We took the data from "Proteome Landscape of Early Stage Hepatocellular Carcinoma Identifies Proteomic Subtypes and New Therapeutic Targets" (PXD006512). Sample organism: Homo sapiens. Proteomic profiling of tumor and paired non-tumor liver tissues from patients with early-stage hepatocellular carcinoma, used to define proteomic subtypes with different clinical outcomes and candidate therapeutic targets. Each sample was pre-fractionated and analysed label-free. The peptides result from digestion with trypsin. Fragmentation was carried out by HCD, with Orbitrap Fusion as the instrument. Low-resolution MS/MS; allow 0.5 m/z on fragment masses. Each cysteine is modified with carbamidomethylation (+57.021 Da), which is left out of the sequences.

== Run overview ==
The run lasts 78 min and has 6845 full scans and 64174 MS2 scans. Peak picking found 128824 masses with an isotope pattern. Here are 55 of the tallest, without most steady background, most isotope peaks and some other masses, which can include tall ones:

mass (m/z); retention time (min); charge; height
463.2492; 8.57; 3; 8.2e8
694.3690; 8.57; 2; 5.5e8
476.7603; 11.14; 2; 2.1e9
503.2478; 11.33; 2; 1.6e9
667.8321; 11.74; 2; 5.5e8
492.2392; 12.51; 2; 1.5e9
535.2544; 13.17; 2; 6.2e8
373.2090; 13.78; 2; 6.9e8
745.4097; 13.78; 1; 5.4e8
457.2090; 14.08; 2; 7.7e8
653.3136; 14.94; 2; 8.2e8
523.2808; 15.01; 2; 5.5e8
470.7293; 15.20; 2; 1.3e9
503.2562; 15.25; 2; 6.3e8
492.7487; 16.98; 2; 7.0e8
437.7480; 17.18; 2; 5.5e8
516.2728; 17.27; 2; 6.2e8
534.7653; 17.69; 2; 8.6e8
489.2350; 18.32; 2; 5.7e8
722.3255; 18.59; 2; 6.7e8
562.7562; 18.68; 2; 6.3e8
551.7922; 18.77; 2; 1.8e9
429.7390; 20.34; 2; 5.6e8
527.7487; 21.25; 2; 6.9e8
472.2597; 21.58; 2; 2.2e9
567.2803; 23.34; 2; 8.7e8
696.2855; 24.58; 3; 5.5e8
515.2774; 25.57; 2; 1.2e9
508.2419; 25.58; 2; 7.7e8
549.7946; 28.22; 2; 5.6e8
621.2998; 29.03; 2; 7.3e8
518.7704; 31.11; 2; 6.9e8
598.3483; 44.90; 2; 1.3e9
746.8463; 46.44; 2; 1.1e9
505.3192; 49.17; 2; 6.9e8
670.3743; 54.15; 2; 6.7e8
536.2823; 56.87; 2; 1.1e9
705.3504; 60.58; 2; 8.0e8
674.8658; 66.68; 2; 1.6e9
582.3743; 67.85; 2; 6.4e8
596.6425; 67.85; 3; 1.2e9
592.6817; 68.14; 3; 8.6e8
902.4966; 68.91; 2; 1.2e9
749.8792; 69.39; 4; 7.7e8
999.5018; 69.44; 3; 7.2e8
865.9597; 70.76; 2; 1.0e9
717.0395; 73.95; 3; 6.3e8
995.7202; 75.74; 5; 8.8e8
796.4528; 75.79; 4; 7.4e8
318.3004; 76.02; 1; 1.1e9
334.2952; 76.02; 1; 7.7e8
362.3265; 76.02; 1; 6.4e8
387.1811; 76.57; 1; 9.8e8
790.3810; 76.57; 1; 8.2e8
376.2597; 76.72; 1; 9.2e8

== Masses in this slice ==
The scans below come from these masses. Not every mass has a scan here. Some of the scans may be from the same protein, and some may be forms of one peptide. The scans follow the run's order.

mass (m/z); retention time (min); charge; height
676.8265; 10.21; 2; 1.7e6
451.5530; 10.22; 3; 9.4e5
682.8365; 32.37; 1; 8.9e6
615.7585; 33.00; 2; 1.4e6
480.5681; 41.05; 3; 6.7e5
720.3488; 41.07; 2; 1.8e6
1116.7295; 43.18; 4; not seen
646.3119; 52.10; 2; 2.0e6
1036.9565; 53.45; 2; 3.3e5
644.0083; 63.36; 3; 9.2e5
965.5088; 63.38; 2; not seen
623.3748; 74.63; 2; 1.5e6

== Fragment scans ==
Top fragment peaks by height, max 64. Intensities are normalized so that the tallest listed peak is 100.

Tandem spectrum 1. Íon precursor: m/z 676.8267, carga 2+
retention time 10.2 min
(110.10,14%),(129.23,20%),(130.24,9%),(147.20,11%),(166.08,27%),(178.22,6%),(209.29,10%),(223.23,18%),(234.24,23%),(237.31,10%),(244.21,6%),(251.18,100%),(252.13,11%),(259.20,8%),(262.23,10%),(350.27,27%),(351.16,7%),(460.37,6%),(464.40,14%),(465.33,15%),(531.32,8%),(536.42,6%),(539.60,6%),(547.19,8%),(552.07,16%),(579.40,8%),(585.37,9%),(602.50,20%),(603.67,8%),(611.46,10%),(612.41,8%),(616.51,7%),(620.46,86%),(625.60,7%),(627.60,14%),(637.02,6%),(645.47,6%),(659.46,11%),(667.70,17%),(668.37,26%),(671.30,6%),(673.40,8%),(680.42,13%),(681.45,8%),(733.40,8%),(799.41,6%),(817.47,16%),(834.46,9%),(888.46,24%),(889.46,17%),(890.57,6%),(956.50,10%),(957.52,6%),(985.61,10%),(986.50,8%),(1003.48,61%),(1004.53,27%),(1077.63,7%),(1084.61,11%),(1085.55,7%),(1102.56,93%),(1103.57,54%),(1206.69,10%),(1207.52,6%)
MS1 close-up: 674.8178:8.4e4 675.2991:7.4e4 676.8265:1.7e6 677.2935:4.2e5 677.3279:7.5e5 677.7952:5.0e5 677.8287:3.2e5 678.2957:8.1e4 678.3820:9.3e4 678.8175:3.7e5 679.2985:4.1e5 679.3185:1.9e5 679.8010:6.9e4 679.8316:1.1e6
Sequences that fit: {"LHVDAHTDTTDK": "secure, 99%"}
Protein: Guanidino acid hydrolase, mitochondrial (AGMAT, Q9BSE5)
Fragment matches:
110.10: Imm-H
129.23: y1-H2O+
147.20: y1+
223.23: a2+
244.21: y2-H2O+
251.18: b2+
262.23: y2+
350.27: b3+
351.16: b3+ 13C
464.40: y4+
465.33: b4+
536.42: b5+
552.07: y10++
579.40: y5+
611.46: y11-H2O++
620.46: y11++
645.47: a6+
667.70: precursor-H2O++
673.40: b6+
680.42: y6+
681.45: y6+ 13C
799.41: y7-H2O+
817.47: y7+
888.46: y8+
1003.48: y9+
1004.53: y9+ 13C
1084.61: y10-H2O+
1102.56: y10+
1103.57: y10+ 13C
1206.69: b11+
1207.52: b11+ 13C

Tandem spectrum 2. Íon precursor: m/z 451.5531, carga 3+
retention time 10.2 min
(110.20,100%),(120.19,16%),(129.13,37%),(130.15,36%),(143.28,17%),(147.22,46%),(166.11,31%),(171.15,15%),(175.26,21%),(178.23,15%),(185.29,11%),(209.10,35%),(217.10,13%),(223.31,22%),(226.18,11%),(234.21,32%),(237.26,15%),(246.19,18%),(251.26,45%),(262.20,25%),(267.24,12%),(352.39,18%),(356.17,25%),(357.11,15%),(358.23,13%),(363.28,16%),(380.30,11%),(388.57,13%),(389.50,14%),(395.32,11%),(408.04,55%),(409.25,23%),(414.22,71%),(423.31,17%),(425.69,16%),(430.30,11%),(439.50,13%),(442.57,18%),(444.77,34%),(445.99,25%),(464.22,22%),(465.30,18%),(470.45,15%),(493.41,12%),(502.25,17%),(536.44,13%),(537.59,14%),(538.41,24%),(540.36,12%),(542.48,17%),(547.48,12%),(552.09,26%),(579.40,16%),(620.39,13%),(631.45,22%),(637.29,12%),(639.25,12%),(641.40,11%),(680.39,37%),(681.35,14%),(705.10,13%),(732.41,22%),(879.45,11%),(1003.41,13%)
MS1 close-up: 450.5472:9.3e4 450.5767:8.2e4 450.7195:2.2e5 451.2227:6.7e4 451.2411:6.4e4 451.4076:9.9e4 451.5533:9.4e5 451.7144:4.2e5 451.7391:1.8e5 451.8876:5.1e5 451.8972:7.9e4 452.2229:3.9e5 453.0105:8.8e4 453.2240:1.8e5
The same neutral mass as scan 1, at another charge and at about the same time. Shared peaks include scan 1's y1+, y2+, y4+, y5+, y6+, y9+, y10++ and y11++.
Sequences that fit: {"LHVDAHTDTTDK": "secure, 99%"}
Protein: Guanidino acid hydrolase, mitochondrial (AGMAT, Q9BSE5)
Fragment matches:
110.20: Imm-H
129.13: y1-H2O+
147.22: y1+
223.31: a2+
251.26: b2+
262.20: y2+
363.28: y3+
414.22: y11+++
444.77: y8++
464.22: y4+
502.25: y9++
536.44: b5+
552.09: y10++
579.40: y5+
620.39: y11++
680.39: y6+
681.35: y6+ 13C
1003.41: y9+

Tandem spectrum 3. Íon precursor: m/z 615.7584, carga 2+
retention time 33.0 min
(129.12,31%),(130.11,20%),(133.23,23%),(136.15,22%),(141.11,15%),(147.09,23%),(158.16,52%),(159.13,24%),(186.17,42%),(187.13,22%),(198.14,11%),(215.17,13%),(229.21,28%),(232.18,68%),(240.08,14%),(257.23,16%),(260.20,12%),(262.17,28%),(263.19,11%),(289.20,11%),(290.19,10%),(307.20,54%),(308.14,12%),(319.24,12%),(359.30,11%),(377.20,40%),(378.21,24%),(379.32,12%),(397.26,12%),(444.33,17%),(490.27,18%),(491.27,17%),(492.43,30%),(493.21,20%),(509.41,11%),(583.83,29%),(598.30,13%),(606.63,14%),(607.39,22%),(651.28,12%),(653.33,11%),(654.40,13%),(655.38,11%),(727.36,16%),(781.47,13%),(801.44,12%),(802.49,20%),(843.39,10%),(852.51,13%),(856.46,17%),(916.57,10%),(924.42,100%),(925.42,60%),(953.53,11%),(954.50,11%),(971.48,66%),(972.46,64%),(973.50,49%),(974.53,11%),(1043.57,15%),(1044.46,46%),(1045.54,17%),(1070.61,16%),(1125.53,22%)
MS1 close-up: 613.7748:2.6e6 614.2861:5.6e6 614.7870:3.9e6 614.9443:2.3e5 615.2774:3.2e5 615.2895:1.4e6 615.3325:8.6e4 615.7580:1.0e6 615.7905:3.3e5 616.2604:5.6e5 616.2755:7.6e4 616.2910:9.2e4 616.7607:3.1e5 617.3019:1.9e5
Sequences that fit: {"CVDEGLLDCK + a sodium ion in place of a proton (+21.982 Da) (site open)": "probable, 90%"}
Protein: Guanidino acid hydrolase, mitochondrial (AGMAT, Q9BSE5)
Fragment matches:
129.12: y1-H2O+
133.23: a1+
147.09: y1+
232.18: a2+
260.20: b2+
289.20: y2-H2O+
307.20: y2+
444.33: y3+
653.33: y5-NH3+
727.36: y6+
856.46: y7+
924.42: b8+
925.42: b8+ 13C
971.48: y8+
1070.61: y9+

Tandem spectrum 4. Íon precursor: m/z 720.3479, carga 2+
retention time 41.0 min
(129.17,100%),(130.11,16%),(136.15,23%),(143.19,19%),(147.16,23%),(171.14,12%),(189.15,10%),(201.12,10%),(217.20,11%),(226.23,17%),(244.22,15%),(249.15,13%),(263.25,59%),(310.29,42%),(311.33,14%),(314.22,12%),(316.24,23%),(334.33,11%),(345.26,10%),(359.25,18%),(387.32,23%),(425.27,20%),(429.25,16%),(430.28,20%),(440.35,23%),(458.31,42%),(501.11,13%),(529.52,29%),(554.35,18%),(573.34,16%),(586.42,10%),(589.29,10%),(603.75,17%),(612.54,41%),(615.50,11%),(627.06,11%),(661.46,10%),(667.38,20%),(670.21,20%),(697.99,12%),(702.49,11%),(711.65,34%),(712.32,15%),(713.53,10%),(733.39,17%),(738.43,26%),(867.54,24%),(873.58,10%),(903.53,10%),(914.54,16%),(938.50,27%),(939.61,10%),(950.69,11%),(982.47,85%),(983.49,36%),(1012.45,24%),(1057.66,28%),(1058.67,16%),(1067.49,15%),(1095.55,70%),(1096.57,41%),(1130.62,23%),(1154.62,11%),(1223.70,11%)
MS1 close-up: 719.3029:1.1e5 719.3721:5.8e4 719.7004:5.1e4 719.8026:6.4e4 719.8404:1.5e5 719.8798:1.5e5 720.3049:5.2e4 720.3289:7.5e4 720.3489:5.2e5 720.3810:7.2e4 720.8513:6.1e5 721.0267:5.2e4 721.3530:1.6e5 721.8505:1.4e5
Sequences that fit: {"TDKLDEALEDYK": "secure, 99%"}
Protein: Tetratricopeptide repeat protein 1 (TTC1, Q99614)
Fragment matches:
129.17: y1-H2O+
136.15: Imm-Y
147.16: y1+
189.15: a2+
217.20: b2+
310.29: y2+
345.26: b3+
425.27: y3+
430.28: a4+
440.35: b4-H2O+
458.31: b4+
554.35: y4+
573.34: b5+
612.54: y10++
667.38: y5+
702.49: b6+
711.65: precursor-H2O++
738.43: y6+
867.54: y7+
982.47: y8+
983.49: y8+ 13C
1095.55: y9+
1096.57: y9+ 13C
1130.62: b10+
1223.70: y10+

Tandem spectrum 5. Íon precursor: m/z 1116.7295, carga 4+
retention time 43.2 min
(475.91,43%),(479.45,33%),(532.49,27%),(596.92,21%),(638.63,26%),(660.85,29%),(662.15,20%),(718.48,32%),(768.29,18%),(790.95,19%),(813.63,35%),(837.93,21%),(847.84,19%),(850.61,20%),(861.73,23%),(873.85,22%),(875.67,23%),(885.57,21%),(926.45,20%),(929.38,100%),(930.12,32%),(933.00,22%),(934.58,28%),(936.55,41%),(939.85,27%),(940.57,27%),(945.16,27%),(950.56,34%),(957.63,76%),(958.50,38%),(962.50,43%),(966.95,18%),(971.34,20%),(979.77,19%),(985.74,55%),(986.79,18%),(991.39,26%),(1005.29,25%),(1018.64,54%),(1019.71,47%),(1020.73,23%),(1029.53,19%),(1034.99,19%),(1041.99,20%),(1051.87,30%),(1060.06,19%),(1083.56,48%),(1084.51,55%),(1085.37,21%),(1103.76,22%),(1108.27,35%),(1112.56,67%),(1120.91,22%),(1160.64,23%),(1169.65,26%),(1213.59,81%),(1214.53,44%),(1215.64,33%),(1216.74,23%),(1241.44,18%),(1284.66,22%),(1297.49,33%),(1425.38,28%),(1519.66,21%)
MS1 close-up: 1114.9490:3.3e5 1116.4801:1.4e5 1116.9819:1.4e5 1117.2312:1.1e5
Sequences that fit: {"LLRDDEAHLQEDQGEEECFHDCSASFEEEPGADKVENK selected as M+1": "probable, 85%"}
Protein: Tetratricopeptide repeat protein 1 (TTC1, Q99614)
Fragment matches:
475.91: b8++
479.45: y9++
532.49: b9++
660.85: b11++
718.48: b12++
813.63: b7+
875.67: b15++
950.56: b8+
957.63: y9+
958.50: y9+ 13C
962.50: b24+++
1083.56: b27+++
1084.51: b18++
1241.44: y32+++

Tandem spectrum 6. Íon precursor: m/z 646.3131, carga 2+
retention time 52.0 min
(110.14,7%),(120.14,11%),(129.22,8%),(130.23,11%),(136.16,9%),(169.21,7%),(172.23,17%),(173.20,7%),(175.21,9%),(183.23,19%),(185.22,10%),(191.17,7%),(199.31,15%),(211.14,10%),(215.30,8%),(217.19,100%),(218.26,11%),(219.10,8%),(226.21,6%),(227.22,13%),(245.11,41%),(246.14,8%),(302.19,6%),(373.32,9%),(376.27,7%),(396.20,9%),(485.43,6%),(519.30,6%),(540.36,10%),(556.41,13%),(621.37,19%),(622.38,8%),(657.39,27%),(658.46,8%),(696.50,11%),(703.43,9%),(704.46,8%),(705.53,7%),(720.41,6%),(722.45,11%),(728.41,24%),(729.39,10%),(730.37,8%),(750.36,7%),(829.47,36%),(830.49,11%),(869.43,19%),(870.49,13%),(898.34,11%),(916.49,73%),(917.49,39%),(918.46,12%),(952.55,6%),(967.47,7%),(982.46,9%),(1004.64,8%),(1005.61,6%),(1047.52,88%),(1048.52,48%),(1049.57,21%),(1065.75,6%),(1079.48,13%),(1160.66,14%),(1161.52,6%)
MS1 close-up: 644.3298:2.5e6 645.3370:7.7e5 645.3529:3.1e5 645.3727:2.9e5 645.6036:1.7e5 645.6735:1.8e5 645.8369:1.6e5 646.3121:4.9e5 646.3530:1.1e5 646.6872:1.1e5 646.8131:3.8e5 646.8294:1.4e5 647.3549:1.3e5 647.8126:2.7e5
Sequences that fit: {"MLMSTATAFYR": "secure, 99%"}
Protein: Microsomal glutathione S-transferase 1 (MGST1, P10620)
Fragment matches:
120.14: Imm-F
136.16: Imm-Y
175.21: y1+
217.19: a2+
227.22: b2-H2O+
245.11: b2+
376.27: b3+
485.43: y3+
556.41: y4+
657.39: y5+
658.46: y5+ 13C
728.41: y6+
729.39: y6+ 13C
829.47: y7+
830.49: y7+ 13C
916.49: y8+
917.49: y8+ 13C
1047.52: y9+
1048.52: y9+ 13C
1160.66: y10+
1161.52: y10+ 13C

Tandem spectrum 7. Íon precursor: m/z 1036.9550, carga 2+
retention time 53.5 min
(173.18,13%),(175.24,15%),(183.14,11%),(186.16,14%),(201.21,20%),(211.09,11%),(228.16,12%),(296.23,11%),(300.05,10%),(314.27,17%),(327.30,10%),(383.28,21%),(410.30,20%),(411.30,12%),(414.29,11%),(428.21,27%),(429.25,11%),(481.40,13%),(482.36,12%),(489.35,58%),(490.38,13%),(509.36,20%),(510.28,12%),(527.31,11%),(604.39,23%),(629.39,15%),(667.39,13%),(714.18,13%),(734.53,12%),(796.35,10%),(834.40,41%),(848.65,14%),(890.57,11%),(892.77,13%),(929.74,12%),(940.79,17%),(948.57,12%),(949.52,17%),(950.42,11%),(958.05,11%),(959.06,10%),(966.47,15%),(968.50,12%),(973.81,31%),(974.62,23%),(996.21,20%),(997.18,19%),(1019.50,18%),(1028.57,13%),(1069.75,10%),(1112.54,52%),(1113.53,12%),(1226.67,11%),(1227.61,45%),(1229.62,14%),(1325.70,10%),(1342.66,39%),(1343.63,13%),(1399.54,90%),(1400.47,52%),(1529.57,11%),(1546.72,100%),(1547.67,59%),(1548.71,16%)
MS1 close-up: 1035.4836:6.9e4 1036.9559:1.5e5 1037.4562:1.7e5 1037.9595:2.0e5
Sequences that fit: {"EALNVFGN(+0.98)DYDTEDGTGVR": "probable, 90%"}
Protein: UDP-glucose 4-epimerase (GALE, Q14376)
Fragment matches:
173.18: a2+
175.24: y1+
183.14: b2-H2O+
201.21: b2+
296.23: b3-H2O+
314.27: b3+
410.30: b4-H2O+
414.29: y4-H2O+
428.21: b4+
429.25: b4+ 13C
489.35: y5+
490.38: y5+ 13C
509.36: b5-H2O+
527.31: b5+
604.39: y6+
834.40: y8+
949.52: y9+
950.42: y9+ 13C
1112.54: y10+
1113.53: y10+ 13C
1227.61: y11+
1342.66: y12+
1343.63: y12+ 13C
1399.54: y13+
1400.47: y13+ 13C
1546.72: y14+
1547.67: y14+ 13C

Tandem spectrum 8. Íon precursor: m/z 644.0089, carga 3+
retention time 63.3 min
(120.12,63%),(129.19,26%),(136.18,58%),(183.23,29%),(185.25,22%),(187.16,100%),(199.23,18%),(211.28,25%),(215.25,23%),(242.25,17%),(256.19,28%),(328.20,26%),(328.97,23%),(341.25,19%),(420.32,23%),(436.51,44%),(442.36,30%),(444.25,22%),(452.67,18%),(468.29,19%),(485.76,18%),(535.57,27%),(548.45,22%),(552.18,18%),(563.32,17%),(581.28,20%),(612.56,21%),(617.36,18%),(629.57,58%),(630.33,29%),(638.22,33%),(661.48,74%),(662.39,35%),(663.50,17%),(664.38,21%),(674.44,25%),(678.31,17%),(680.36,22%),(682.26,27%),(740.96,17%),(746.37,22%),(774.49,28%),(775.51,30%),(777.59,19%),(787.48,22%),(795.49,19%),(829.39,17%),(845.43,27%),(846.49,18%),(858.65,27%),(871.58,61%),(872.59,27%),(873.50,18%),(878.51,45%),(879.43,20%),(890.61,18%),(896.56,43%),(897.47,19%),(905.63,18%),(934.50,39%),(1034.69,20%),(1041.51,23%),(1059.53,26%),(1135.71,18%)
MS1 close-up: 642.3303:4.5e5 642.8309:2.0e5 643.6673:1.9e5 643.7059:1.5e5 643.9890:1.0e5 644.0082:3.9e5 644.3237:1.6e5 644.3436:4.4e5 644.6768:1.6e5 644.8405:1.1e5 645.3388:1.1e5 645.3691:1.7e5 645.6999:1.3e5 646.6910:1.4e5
Sequences that fit: {"TLGGDHTITYPILQAMAK": "secure, 99%"}
Protein: Guanidino acid hydrolase, mitochondrial (AGMAT, Q9BSE5)
Fragment matches:
129.19: y1-H2O+
136.18: Imm-Y
187.16: a2+
215.25: b2+
420.32: y4+
436.51: y8++
444.25: b5+
548.45: y5+
563.32: b6-H2O+
581.28: b6+
638.22: precursor-H2O+++
661.48: y6+
662.39: y6+ 13C
664.38: b7-H2O+
682.26: b7+
774.49: y7+
795.49: b8+
858.65: y16++
871.58: y8+
872.59: y8+ 13C
878.51: b9-H2O+
879.43: b9-H2O+ 13C
896.56: b9+
897.47: b9+ 13C
1034.69: y9+
1041.51: b10-H2O+
1059.53: b10+
1135.71: y10+

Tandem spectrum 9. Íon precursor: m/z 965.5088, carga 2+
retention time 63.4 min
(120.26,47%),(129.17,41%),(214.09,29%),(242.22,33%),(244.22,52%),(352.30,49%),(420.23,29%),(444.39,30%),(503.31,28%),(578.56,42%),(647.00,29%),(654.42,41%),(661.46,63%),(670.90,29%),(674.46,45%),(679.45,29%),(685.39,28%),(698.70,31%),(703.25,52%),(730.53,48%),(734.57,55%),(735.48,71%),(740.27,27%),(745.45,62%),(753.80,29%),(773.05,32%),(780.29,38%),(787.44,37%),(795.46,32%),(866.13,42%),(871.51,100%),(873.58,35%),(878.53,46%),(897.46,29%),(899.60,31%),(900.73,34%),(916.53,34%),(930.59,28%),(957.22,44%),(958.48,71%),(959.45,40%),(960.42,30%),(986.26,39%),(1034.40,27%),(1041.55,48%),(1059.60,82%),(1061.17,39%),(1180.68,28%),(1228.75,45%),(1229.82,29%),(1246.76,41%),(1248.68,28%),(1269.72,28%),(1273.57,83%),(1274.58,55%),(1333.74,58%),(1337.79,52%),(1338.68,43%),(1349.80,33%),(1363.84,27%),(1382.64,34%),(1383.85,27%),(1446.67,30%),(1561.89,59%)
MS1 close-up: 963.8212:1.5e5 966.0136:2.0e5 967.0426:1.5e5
Same neutral mass as scan 8, in a different charge state and at about the same time. The peaks in common include that scan's b5+, b8+, b10+, y4+, y6+, y8+ and y9+.
Sequences that fit: {"TLGGDHTITYPILQAMAK": "secure, 99%"}
Protein: Guanidino acid hydrolase, mitochondrial (AGMAT, Q9BSE5)
Fragment matches:
129.17: y1-H2O+
244.22: a3+
420.23: y4+
444.39: b5+
661.46: y6+
795.46: b8+
871.51: y8+
878.53: b9-H2O+
1034.40: y9+
1041.55: b10-H2O+
1059.60: b10+
1248.68: y11+
1269.72: b12+
1349.80: y12+
1382.64: b13+

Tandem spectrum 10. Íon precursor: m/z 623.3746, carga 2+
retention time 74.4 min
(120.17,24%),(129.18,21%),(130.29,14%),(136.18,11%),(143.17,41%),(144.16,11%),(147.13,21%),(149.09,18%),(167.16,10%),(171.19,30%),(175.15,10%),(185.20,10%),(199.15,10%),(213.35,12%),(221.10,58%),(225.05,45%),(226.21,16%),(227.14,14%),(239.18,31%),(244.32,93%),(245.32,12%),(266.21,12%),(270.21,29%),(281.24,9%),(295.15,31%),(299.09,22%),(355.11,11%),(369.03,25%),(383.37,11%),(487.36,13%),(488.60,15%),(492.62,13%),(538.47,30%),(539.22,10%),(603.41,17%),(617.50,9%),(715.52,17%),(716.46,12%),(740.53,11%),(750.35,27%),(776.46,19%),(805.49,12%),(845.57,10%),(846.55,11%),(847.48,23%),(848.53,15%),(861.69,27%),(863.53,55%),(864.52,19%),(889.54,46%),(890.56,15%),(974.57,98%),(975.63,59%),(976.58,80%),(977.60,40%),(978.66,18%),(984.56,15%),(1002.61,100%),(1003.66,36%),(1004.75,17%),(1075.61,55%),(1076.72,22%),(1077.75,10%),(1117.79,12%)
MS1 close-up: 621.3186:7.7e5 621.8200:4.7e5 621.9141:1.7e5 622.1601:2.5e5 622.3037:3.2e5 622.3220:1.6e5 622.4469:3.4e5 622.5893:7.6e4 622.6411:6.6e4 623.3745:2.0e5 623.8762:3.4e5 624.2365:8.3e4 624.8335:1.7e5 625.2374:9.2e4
Sequences that fit: {"GIVLLEELLPK plus a sodium ion in place of a proton (+21.982 Da), site not determined": "probable, 90%"}
Protein: Mitochondrial fission 1 protein (FIS1, Q9Y3D6)
Fragment matches:
129.18: y1-H2O+
143.17: a2+
147.13: y1+
171.19: b2+
244.32: y2+
270.21: b3+
383.37: b4+
538.47: y9++
750.35: y6+
776.46: b7+
863.53: y7+
864.52: y7+ 13C
889.54: b8+
890.56: b8+ 13C
976.58: y8+
977.60: y8+ 13C
984.56: b9-H2O+
1002.61: b9+
1003.66: b9+ 13C
1075.61: y9+
1076.72: y9+ 13C

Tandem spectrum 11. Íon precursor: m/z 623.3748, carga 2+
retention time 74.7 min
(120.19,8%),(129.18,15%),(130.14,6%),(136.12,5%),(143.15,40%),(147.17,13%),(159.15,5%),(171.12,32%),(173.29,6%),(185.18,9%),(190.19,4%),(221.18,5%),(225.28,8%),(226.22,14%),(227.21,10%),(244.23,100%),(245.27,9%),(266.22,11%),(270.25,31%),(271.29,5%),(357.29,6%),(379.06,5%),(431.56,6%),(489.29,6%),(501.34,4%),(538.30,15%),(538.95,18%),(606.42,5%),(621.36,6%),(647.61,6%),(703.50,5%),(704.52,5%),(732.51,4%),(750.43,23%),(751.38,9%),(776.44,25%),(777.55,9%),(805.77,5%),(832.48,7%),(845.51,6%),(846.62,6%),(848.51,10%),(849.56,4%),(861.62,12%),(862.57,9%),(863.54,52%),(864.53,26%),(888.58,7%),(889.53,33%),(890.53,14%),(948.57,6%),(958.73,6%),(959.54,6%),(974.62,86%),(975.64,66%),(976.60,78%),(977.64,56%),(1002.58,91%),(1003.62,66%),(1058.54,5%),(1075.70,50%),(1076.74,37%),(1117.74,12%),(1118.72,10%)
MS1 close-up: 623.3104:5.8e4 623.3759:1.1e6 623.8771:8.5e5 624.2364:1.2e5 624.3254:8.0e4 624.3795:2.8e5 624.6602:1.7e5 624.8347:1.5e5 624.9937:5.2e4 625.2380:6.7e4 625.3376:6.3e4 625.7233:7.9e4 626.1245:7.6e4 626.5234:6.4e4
Same precursor as scan 10 and at about the same time. Recurring here: scan 10's b9+, y1+, y2+, y6+, y7+, y8+, y9+ and y9++.
Sequences that fit: {"GIVLLEELLPK, carrying a sodium ion in place of a proton (+21.982 Da) at an undetermined site": "probable, 90%"}
Protein: Mitochondrial fission 1 protein (FIS1, Q9Y3D6)
Fragment matches:
129.18: y1-H2O+
143.15: a2+
147.17: y1+
171.12: b2+
226.22: y2-H2O+
244.23: y2+
270.25: b3+
357.29: y3+
538.30: y9++
732.51: y6-H2O+
750.43: y6+
751.38: y6+ 13C
776.44: b7+
777.55: b7+ 13C
845.51: y7-H2O+
863.54: y7+
864.53: y7+ 13C
889.53: b8+
890.53: b8+ 13C
958.73: y8-H2O+
959.54: y8-NH3+
976.60: y8+
977.64: y8+ 13C
1002.58: b9+
1003.62: b9+ 13C
1075.70: y9+
1076.74: y9+ 13C

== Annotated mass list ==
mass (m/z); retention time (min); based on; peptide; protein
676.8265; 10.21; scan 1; LHVDAHTDTTDK; AGMAT
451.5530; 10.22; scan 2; LHVDAHTDTTDK; AGMAT
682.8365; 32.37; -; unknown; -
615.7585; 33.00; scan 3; CVDEGLLDCK plus a sodium ion in place of a proton (+21.982 Da), site not determined; AGMAT
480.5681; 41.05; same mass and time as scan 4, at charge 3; TDKLDEALEDYK; TTC1
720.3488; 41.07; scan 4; TDKLDEALEDYK; TTC1
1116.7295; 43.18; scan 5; LLRDDEAHLQEDQGEEECFHDCSASFEEEPGADKVENK selected as M+1; TTC1
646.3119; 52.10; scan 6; MLMSTATAFYR; MGST1
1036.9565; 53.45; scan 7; EALNVFGN(+0.98)DYDTEDGTGVR; GALE
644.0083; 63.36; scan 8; TLGGDHTITYPILQAMAK; AGMAT
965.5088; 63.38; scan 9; TLGGDHTITYPILQAMAK; AGMAT
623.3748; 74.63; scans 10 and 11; GIVLLEELLPK + a sodium ion in place of a proton (+21.982 Da) (site open); FIS1

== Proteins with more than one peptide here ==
- Scans 1, 2, 3, 8 and 9: 3 peptides of Guanidino acid hydrolase, mitochondrial (AGMAT, Q9BSE5). These scans cover residues 157-174, 182-193 and 208-217 of its 352 residues.
- Scans 4 and 5: 2 peptides of Tetratricopeptide repeat protein 1 (TTC1, Q99614). These scans cover residues 45-82 and 202-213 of its 292 residues.